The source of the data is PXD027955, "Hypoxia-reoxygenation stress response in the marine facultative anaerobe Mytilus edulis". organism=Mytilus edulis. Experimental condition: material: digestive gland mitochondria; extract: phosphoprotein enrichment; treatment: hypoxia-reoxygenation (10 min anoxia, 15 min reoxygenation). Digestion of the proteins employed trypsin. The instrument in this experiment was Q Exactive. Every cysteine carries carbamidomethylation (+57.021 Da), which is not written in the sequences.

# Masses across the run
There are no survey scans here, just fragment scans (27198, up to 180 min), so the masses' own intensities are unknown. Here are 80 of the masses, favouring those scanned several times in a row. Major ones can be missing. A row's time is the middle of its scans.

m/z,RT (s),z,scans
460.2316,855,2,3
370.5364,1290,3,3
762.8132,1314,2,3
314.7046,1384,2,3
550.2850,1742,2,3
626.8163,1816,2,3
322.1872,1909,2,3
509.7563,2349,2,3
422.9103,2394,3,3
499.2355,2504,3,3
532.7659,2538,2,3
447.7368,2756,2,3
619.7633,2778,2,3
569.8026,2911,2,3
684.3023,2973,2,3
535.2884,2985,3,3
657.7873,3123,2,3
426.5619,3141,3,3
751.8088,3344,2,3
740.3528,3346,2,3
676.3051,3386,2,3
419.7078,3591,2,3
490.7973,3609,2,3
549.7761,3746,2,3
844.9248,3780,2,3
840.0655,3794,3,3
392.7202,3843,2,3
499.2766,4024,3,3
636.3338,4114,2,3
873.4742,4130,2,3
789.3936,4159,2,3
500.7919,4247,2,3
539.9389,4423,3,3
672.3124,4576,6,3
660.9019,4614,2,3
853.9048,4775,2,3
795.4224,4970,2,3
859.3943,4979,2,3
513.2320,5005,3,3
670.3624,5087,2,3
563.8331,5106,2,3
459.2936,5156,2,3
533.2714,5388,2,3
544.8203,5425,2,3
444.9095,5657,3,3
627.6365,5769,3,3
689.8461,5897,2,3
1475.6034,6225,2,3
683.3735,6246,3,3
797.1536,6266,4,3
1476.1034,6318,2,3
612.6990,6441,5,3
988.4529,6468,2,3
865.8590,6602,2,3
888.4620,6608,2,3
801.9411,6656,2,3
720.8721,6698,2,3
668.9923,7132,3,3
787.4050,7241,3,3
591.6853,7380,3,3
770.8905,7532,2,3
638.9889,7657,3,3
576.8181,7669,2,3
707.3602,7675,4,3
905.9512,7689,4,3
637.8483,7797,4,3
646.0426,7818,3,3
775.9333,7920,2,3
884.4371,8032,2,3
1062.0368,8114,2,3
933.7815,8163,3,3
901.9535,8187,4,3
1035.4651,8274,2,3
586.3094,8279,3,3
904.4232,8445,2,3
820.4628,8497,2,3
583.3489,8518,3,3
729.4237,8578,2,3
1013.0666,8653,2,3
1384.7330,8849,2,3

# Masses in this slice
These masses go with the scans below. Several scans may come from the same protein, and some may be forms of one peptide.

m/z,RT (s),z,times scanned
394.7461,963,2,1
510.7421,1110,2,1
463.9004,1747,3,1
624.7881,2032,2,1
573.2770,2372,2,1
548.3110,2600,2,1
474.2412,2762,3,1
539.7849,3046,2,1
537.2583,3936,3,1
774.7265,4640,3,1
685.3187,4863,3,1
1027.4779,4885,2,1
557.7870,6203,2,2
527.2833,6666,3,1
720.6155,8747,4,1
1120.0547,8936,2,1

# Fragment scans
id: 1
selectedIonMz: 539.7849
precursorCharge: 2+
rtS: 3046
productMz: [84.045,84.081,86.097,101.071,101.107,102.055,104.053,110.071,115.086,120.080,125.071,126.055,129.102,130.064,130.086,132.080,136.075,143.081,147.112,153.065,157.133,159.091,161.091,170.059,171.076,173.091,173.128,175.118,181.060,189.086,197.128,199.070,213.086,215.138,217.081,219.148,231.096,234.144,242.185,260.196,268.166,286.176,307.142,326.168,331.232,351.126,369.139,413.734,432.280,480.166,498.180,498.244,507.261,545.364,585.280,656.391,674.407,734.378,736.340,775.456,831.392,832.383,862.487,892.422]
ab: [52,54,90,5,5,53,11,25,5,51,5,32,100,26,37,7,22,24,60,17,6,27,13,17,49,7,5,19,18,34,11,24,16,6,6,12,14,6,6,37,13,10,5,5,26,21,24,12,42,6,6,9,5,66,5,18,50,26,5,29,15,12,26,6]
Annotated peaks:
mz,ion
84.045,immonium E-H2O
84.081,immonium K-NH3
86.097,immonium L/I
101.107,immonium K
102.055,a1
129.102,y1-H2O
130.086,y1-NH3
147.112,y1
173.091,internal TA
189.086,a2
197.128,internal LT-H2O
199.070,b2-H2O
213.086,internal TE-H2O
215.138,internal LT
217.081,b2
231.096,internal TE
242.185,y2-H2O
260.196,y2
268.166,internal LTA-H2O
286.176,internal LTA
331.232,y3
432.280,y4
545.364,y5
656.391,y6-H2O
674.407,y6
775.456,y7
862.487,y8
Proposed peptide: ESSTELTALK
How sure: 99%
Source protein: HUGT (MEDL_42538, A0A8S3T7P7)

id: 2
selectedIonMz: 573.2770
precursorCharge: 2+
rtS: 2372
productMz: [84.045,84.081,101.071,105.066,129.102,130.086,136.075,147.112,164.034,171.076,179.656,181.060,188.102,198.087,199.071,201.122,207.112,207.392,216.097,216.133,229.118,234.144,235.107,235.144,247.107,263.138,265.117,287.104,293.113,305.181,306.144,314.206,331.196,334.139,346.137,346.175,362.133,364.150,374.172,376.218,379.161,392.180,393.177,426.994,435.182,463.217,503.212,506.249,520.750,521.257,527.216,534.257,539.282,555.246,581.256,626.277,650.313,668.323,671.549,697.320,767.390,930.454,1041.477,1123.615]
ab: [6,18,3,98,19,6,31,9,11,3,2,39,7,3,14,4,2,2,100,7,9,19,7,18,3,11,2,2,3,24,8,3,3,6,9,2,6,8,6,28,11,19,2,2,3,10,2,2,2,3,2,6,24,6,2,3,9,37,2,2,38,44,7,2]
Annotated peaks:
mz,ion
84.045,immonium E-H2O
84.081,immonium K-NH3
101.071,immonium Q
129.102,y1-H2O
130.086,y1-NH3
136.075,immonium Y
147.112,y1
188.102,a2
198.087,b2-H2O
199.071,b2-NH3
201.122,internal VE-CO
207.112,internal YA-CO
216.097,b2
216.133,y2-H2O
229.118,internal VE
234.144,y2
235.107,internal YA
235.144,internal YV-CO
263.138,internal YV
265.117,internal EY-CO
293.113,internal EY
305.181,y3
306.144,internal YAA
346.137,internal EYA-H2O
362.133,b3-NH3
364.150,internal EYA
374.172,internal YVE-H2O
376.218,y4
379.161,b3
392.180,internal YVE
393.177,internal YAAS
463.217,internal VEYA
520.750,y9-H2O 2+
539.282,y5
555.246,internal YVEY
650.313,y6-H2O
668.323,y6
767.390,y7
930.454,y8
1041.477,y9-NH3
Proposed peptide: SQYVEYAASK
How sure: 99%
Source protein: MFN2 (MEDL_27245, A0A8S3RX23)

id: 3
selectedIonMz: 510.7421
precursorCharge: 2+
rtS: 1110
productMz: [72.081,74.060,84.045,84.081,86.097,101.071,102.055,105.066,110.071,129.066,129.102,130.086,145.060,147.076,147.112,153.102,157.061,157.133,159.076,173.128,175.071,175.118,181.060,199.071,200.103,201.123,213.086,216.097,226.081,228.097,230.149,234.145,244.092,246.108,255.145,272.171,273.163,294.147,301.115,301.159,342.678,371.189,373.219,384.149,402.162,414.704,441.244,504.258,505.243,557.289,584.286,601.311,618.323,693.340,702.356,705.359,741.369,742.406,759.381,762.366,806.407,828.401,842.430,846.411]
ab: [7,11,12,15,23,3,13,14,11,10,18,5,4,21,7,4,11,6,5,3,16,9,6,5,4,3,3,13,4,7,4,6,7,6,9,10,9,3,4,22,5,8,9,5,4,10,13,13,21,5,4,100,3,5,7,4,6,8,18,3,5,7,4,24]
Annotated peaks:
mz,ion
74.060,immonium T
145.060,internal SG
147.076,a2
157.061,b2-H2O
159.076,internal GT
175.071,b2
175.118,y1
228.097,internal SGT-H2O
244.092,b3-H2O
246.108,internal SGT
255.145,y2-NH3
272.171,y2
301.115,b4-H2O
301.159,y5 2+
342.678,y6-H2O 2+
371.189,y7-H2O 2+
373.219,y3
402.162,b5-H2O
414.704,y8-H2O 2+
504.258,y4
584.286,y5-NH3
601.311,y5
702.356,y6
741.369,y7-H2O
759.381,y7
828.401,y8-H2O
846.411,y8
Proposed peptide: SSSGTPMTPR
How sure: 99%
Source protein: MFN2 (MEDL_27245, A0A8S3RX23)

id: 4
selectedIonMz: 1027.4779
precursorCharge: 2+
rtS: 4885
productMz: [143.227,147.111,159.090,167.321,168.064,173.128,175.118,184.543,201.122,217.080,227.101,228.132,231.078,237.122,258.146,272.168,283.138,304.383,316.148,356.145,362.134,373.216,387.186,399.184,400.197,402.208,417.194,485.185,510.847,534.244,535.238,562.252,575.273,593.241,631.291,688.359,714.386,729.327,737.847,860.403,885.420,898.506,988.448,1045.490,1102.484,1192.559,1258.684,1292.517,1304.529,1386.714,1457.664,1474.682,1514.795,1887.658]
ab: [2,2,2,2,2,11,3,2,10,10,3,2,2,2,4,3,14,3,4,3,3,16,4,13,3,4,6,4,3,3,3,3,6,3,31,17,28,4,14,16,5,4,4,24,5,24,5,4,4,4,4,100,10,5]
Annotated peaks:
mz,ion
173.128,a2
175.118,y1
201.122,b2
217.080,internal DT
272.168,y2
283.138,internal PGQ
316.148,b3
373.216,y3
399.184,b4-H2O
417.194,b4
562.252,b5-H2O
575.273,y5
688.359,y6
729.327,y14-NH3 2+
737.847,y14 2+
860.403,y8
988.448,y9
1045.490,y10
1192.559,y11
1457.664,y14-NH3
1474.682,y14
Proposed peptide: TVDTYPGQFGQGDISDTPR
How sure: 99%
Source protein: MFN2 (MEDL_27245, A0A8S3RX23)

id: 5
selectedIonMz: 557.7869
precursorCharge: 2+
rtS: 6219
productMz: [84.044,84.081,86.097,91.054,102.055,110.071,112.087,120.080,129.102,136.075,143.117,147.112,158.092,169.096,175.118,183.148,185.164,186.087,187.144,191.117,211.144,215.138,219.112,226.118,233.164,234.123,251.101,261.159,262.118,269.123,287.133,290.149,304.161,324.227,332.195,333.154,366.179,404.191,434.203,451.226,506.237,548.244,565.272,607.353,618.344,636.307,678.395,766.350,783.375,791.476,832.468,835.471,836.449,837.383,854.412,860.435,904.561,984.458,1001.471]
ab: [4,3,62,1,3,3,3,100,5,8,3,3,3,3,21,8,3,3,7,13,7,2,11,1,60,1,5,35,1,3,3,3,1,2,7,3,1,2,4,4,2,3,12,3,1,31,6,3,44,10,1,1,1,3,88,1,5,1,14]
Annotated peaks:
mz,ion
84.044,immonium E-H2O
86.097,immonium L/I
102.055,immonium E
112.087,immonium R-NH3
120.080,immonium F
158.092,y1-NH3
175.118,y1
186.087,internal AN
191.117,internal FA-CO
219.112,internal FA
233.164,a2
234.123,internal NF-CO
261.159,b2
262.118,internal NF
287.133,y2-NH3
290.149,internal AFA
304.161,y2
332.195,b3
333.154,internal FAN
366.179,internal FAF
404.191,internal AFAN
434.203,y3-NH3
451.226,y3
548.244,y4-NH3
565.272,y4
636.307,y5
766.350,y6-NH3
783.375,y6
837.383,y7-NH3
854.412,y7
984.458,y8-NH3
1001.471,y8
Proposed peptide: LFAFANFER
How sure: 99%
Source protein: MFN2 (MEDL_27245, A0A8S3RX23)

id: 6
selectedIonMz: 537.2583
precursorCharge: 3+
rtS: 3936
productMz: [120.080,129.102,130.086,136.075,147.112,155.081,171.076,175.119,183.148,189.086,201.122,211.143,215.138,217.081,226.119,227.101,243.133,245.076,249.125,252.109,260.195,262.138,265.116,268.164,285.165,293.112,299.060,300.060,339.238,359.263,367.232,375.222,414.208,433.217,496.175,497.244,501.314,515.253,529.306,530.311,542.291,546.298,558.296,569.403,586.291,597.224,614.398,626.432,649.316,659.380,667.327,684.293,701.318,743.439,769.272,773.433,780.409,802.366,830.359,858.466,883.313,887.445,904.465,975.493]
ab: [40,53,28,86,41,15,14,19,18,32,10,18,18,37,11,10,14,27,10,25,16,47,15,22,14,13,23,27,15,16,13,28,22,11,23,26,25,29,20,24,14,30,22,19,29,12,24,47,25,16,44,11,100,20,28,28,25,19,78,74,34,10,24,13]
Annotated peaks:
mz,ion
129.102,y1-H2O
130.086,y1-NH3
136.075,immonium Y
147.112,y1
249.125,b4-H2O 2+
262.138,y2
285.165,b2
375.222,y3
414.208,b3
497.244,b4-H2O
515.253,b4
558.296,a5
586.291,b5
649.316,y5-H2O
667.327,y5
684.293,b6-NH3
701.318,b6
780.409,y6
802.366,a7
830.359,b7
Proposed peptide: RQETADELEYLDK
How sure: 90%
Source protein: MFN2 (MEDL_27245, A0A8S3RX23)

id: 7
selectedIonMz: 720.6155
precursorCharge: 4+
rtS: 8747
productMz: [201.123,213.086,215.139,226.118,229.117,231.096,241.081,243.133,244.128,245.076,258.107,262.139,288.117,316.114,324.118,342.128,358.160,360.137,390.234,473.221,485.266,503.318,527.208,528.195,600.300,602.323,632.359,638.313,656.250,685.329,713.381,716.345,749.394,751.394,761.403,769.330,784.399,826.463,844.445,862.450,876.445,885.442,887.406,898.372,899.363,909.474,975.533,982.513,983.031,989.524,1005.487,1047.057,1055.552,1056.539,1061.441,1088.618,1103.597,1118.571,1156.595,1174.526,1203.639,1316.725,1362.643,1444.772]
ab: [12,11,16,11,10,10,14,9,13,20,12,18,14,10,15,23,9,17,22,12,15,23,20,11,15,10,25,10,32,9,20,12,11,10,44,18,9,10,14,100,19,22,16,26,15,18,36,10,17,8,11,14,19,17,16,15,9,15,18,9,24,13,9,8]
Annotated peaks:
mz,ion
201.123,internal LD-CO
213.086,internal ET-H2O
215.139,internal LT
229.117,internal LD
231.096,internal ET
241.081,b2-NH3
243.133,internal EL
244.128,y2-H2O
245.076,internal DE
258.107,b2
262.139,y2
288.117,internal TAD
316.114,internal ADE
342.128,b3-NH3
358.160,internal DEL
360.137,internal TEE
390.234,y3
473.221,internal LTEE
503.318,y4
527.208,b5-H2O
528.195,b5-NH3
602.323,y10 2+
632.359,y5
656.250,b6-H2O
761.403,y6
769.330,b7-H2O
862.450,y7
887.406,b15-H2O 2+
898.372,b8-H2O
899.363,b8-NH3
975.533,y8
1047.057,y17 2+
1061.441,b9-H2O
1088.618,y9
1103.597,y18 2+
1174.526,b10-H2O
1203.639,y10
1316.725,y11
Proposed peptide: QETADELEYLDKQLDLLTEEIKDK
How sure: 99%
Source protein: MFN2 (MEDL_27245, A0A8S3RX23)

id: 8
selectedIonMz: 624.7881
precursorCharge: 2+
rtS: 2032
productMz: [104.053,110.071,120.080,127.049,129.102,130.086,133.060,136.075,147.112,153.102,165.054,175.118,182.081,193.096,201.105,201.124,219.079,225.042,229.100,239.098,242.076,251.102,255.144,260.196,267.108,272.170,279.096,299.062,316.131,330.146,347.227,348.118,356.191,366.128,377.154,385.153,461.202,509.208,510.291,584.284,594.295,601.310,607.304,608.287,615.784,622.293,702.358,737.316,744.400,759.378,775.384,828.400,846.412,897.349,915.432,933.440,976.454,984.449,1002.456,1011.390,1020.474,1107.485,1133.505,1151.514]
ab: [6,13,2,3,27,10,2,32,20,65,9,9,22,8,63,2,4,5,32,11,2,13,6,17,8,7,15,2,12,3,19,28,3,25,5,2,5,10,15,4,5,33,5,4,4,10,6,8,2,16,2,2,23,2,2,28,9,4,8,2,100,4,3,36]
Relative to scan 3, the neutral mass is about 228.09 Da heavier. The peaks in common include scan 3's y1, y2, y5, y6, y7 and y8.
Annotated peaks:
mz,ion
104.053,immonium M
175.118,y1
201.105,a2
219.079,internal MS
229.100,b2
255.144,y2-NH3
272.170,y2
316.131,b3
330.146,internal TPM
356.191,y3-NH3
385.153,b4-H2O
584.284,y5-NH3
601.310,y5
615.784,precursor-H2O 2+
702.358,y6
759.378,y7
828.400,y8-H2O
846.412,y8
915.432,y9-H2O
933.440,y9
1002.456,y10-H2O
1020.474,y10
1133.505,y11-H2O
1151.514,y11
Proposed peptide: PMSSSGTPMTPR
How sure: 99%
Source protein: MFN2 (MEDL_27245, A0A8S3RX23)

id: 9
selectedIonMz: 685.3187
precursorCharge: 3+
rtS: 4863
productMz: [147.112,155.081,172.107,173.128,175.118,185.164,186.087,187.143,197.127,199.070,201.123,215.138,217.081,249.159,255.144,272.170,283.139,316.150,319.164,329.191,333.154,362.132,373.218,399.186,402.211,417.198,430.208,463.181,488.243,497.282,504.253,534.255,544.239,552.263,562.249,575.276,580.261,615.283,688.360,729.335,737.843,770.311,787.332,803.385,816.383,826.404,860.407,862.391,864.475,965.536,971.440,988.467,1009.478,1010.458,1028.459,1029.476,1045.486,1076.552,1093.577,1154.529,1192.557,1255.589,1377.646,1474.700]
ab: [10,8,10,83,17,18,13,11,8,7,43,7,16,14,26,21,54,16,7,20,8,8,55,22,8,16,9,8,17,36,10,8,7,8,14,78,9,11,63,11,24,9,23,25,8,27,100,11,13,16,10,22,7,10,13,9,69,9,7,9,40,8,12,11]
Same neutral mass as scan 4, at another charge and at about the same time. Recurring here: that scan's y5, y6, y8, y9, y10, y11, y14 and y14 2+.
Annotated peaks:
mz,ion
155.081,internal PG
173.128,a2
175.118,y1
186.087,internal GQ
199.070,internal DT-H2O
201.123,b2
217.081,internal DT
255.144,y2-NH3
272.170,y2
283.139,internal PGQ
316.150,b3
333.154,internal GQF
373.218,y3
399.186,b4-H2O
417.198,b4
430.208,internal PGQF
488.243,y4
552.263,a5
562.249,b5-H2O
575.276,y5
580.261,b5
615.283,internal PGQFGQ
688.360,y6
729.335,y14-NH3 2+
737.843,y14 2+
803.385,y7
860.407,y8
862.391,b8
971.440,y9-NH3
988.467,y9
1028.459,y10-NH3
1045.486,y10
1192.557,y11
1377.646,y13
1474.700,y14
Proposed peptide: TVDTYPGQFGQGDISDTPR
How sure: 99%
Source protein: MFN2 (MEDL_27245, A0A8S3RX23)

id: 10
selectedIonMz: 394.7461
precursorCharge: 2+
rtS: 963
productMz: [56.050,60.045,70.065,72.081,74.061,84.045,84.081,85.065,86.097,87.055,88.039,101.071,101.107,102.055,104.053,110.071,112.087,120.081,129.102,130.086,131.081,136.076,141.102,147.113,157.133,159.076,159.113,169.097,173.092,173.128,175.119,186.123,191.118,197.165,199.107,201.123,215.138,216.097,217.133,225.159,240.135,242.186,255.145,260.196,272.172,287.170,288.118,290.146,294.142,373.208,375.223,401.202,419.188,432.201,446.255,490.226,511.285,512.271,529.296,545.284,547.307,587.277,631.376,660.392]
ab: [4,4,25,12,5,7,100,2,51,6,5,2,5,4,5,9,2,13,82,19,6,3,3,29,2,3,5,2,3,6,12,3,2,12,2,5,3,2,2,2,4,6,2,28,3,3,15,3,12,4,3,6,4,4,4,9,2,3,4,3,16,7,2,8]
Annotated peaks:
mz,ion
74.061,immonium T
84.081,immonium K-NH3
86.097,immonium L/I
88.039,immonium D
101.107,a1
129.102,y1-H2O
130.086,y1-NH3
147.113,y1
225.159,b2-NH3
242.186,b2
260.196,y2
288.118,internal TAD
375.223,y3
401.202,internal ITAD
446.255,y4
511.285,b5-H2O
512.271,b5-NH3
529.296,b5
547.307,y5
660.392,y6
Proposed peptide: KITADLK
How sure: 99%
Source protein: MFN2 (MEDL_27245, A0A8S3RX23)

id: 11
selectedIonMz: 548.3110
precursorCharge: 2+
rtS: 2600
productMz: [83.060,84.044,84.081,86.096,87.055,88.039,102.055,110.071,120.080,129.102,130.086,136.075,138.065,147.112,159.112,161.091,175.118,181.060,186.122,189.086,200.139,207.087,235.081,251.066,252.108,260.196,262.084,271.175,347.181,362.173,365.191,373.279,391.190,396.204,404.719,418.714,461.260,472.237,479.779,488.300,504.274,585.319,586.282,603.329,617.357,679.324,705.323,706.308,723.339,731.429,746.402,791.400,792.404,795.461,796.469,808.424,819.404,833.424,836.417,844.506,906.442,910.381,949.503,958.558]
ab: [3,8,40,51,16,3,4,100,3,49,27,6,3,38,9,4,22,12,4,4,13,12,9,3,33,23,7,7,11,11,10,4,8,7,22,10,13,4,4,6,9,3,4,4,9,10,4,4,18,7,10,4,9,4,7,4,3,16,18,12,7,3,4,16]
Annotated peaks:
mz,ion
84.081,immonium K-NH3
86.096,immonium L/I
87.055,immonium N
88.039,immonium D
110.071,immonium H
129.102,y1-H2O
130.086,y1-NH3
147.112,y1
235.081,b2-NH3
252.108,b2
260.196,y2
347.181,b3-H2O
362.173,b6 2+
365.191,b3
373.279,y3
418.714,b7 2+
472.237,internal LKDD
479.779,y8 2+
488.300,y4
585.319,y5-H2O
603.329,y5
705.323,b6-H2O
706.308,b6-NH3
723.339,b6
731.429,y6
808.424,a7
819.404,b7-NH3
836.417,b7
844.506,y7
949.503,b8
958.558,y8
Proposed peptide: HNLKDDILK
How sure: 99%
Source protein: MFN2 (MEDL_27245, A0A8S3RX23)

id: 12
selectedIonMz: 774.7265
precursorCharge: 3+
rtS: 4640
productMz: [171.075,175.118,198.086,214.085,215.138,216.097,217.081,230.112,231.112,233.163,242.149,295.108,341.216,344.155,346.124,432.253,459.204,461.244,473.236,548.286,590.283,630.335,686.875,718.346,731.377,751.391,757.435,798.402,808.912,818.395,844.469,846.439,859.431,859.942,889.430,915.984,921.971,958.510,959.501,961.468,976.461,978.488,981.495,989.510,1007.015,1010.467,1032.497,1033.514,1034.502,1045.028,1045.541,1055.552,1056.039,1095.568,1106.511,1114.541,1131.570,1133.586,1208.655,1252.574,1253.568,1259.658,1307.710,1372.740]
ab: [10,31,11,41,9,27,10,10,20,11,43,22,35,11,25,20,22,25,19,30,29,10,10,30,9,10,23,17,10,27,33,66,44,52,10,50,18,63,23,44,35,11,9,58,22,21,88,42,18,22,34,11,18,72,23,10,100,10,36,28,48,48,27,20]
Annotated peaks:
mz,ion
175.118,y1
198.086,b2-H2O
215.138,internal LT
216.097,b2
217.081,internal TD
230.112,internal TQ
344.155,b3
346.124,internal TDE
459.204,internal LTDE
461.244,y4
590.283,y5
630.335,y11 2+
686.875,y12 2+
718.346,y6
751.391,y13 2+
808.912,y14 2+
846.439,y7
859.431,y15 2+
915.984,y16 2+
921.971,b16-H2O 2+
961.468,y8
989.510,y17 2+
1032.497,y9
1045.028,y18-NH3 2+
1095.568,y19-NH3 2+
1114.541,y10-NH3
1131.570,y10
1259.658,y11
1372.740,y12
Proposed peptide: NTQFLTDELKVADKQEATNR isolated at M+1
How sure: 98%
Source protein: MFN2 (MEDL_27245, A0A8S3RX23)

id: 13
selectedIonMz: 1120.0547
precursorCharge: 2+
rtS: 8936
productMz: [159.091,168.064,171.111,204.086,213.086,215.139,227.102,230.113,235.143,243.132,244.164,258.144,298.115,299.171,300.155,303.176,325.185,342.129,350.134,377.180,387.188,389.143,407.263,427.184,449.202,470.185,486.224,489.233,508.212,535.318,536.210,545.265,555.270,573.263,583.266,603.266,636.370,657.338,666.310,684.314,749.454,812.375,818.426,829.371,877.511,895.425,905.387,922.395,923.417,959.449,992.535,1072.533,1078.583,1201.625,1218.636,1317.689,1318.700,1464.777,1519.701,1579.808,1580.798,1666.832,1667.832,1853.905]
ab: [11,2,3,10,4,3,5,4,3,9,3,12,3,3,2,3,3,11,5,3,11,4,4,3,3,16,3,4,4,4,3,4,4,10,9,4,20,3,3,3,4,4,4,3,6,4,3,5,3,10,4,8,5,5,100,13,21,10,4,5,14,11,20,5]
Annotated peaks:
mz,ion
159.091,immonium W
171.111,internal GL
215.139,internal IT
227.102,internal PE
230.113,internal TQ
243.132,internal LE
258.144,b3
300.155,internal GLE
342.129,internal PED
350.134,internal SDF
377.180,internal TQF
387.188,b4
389.143,internal WSD
407.263,y3
449.202,internal SDFV
470.185,internal PEDQ
535.318,y4
536.210,internal WSDF
573.263,b5
583.266,internal PEDQI
636.370,y5
684.314,internal PEDQIT
749.454,y6
877.511,y7
922.395,b8
992.535,y8
1201.625,y10-NH3
1218.636,y10
1317.689,y11
1464.777,y12
1579.808,y13
1666.832,y14
1667.832,y14 isotope
Proposed peptide: SGLEWSDFVPEDQITQFLK
How sure: 99%
Source protein: EIF4G (MEDL_40144, A0A8S3T185)

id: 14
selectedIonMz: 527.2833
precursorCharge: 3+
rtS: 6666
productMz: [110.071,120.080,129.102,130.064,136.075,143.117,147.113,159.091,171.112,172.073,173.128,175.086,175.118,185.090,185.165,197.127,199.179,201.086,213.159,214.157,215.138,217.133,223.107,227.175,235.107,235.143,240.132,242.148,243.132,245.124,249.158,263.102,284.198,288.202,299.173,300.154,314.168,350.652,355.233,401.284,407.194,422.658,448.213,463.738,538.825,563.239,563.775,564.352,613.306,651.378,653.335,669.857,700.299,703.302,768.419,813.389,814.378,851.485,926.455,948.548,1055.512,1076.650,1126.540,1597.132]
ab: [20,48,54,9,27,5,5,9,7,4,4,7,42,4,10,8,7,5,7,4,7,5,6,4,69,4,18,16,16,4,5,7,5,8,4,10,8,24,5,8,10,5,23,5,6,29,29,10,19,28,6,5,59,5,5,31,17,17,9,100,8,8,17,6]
Annotated peaks:
mz,ion
110.071,immonium H
175.118,y1
214.157,a3
242.148,b3
300.154,internal VAE
314.168,internal AEI
350.652,y6 2+
355.233,b4
407.194,y7 2+
448.213,y4
463.738,y8 2+
563.239,y5
563.775,y10 2+
613.306,y11 2+
669.857,y12 2+
700.299,y6
813.389,y7
926.455,y8
1055.512,y9
1126.540,y10
Proposed peptide: AGILVAEILHDASDR
How sure: 99%
Source protein: EIF4G (MEDL_40144, A0A8S3T185)

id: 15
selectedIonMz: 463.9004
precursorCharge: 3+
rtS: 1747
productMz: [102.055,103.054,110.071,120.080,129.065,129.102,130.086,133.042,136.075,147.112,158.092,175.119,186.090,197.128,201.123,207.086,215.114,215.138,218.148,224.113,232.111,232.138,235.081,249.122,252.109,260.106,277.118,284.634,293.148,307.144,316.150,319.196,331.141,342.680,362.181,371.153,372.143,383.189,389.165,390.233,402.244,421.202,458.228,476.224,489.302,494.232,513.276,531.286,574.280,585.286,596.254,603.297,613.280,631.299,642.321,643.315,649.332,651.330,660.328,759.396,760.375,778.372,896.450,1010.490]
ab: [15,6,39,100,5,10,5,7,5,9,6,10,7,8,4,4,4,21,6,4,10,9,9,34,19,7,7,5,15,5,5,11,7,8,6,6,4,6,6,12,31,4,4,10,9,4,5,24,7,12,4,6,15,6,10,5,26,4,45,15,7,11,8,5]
Annotated peaks:
mz,ion
102.055,a1
110.071,immonium H
158.092,y1-NH3
175.119,y1
215.114,y2-NH3
215.138,a2
224.113,internal HN-CO
232.138,y2
252.109,internal HN
307.144,b5-H2O 2+
316.150,b5 2+
362.181,b3-H2O
383.189,y10 3+
389.165,internal HNH
402.244,y4
421.202,b7-H2O 2+
458.228,precursor-NH3 3+
476.224,b4-H2O
494.232,b4
513.276,y5-H2O
531.286,y5
574.280,y10 2+
603.297,a5
613.280,b5-H2O
631.299,b5
642.321,y6-H2O
660.328,y6
759.396,y7
896.450,y8
1010.490,y9
Proposed peptide: ELHNHVEEGLGR
How sure: 99%
Source protein: MFN2 (MEDL_27245, A0A8S3RX23)

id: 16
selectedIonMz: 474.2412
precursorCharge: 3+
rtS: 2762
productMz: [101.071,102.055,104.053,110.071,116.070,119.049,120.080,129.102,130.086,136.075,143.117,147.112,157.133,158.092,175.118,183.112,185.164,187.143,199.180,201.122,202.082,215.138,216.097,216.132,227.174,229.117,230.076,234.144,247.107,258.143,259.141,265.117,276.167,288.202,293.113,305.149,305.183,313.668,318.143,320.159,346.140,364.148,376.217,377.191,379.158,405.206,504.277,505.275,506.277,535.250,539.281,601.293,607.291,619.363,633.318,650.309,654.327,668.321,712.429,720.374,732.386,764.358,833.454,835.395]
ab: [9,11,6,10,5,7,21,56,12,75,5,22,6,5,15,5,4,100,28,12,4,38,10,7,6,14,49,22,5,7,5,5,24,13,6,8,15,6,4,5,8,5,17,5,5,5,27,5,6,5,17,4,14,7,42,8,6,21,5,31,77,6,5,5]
Relative to scan 2, this peptide measures about 275.16 Da heavier. The peaks in common include that scan's y1, y2, y3, y4, y5 and y6. Shifted by that mass: that scan's b3 to 654.327 (b5 here).
Annotated peaks:
mz,ion
101.071,immonium Q
102.055,immonium E
120.080,immonium F
129.102,y1-H2O
130.086,y1-NH3
136.075,immonium Y
147.112,y1
216.132,y2-H2O
234.144,y2
259.141,b2-NH3
276.167,b2
305.183,y3
346.140,internal EYA-H2O
364.148,internal EYA
376.217,y4
379.158,internal SQY
539.281,y5
650.309,y6-H2O
654.327,b5
668.321,y6
Proposed peptide: FKSQYVEYAASK
How sure: 99%
Source protein: MFN2 (MEDL_27245, A0A8S3RX23)

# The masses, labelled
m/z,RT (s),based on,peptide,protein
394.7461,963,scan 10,KITADLK,MFN2 (A0A8S3RX23)
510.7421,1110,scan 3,SSSGTPMTPR,MFN2 (A0A8S3RX23)
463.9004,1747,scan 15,ELHNHVEEGLGR,MFN2 (A0A8S3RX23)
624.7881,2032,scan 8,PMSSSGTPMTPR,MFN2 (A0A8S3RX23)
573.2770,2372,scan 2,SQYVEYAASK,MFN2 (A0A8S3RX23)
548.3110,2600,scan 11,HNLKDDILK,MFN2 (A0A8S3RX23)
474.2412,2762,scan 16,FKSQYVEYAASK,MFN2 (A0A8S3RX23)
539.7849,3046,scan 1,ESSTELTALK,HUGT (A0A8S3T7P7)
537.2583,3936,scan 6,RQETADELEYLDK,MFN2 (A0A8S3RX23)
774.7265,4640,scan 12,NTQFLTDELKVADKQEATNR isolated at M+1,MFN2 (A0A8S3RX23)
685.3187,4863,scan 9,TVDTYPGQFGQGDISDTPR,MFN2 (A0A8S3RX23)
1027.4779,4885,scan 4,TVDTYPGQFGQGDISDTPR,MFN2 (A0A8S3RX23)
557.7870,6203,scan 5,LFAFANFER,MFN2 (A0A8S3RX23)
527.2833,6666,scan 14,AGILVAEILHDASDR,EIF4G (A0A8S3T185)
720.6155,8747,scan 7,QETADELEYLDKQLDLLTEEIKDK,MFN2 (A0A8S3RX23)
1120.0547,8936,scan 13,SGLEWSDFVPEDQITQFLK,EIF4G (A0A8S3T185)

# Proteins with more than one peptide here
- Scans 2, 3, 4, 5, 6, 7, 8, 9, 10, 11, 12, 15 and 16: 12 peptides of MFN2 (MEDL_27245, A0A8S3RX23). These scans cover residues 7-25, 282-301, 336-344, 368-374, 395-419, 466-477, 517-528, 600-611 and 647-655 of its 756 residues.
- Scans 13 and 14: 2 peptides of EIF4G (MEDL_40144, A0A8S3T185). These scans cover residues 636-650 and 663-681 of its 865 residues.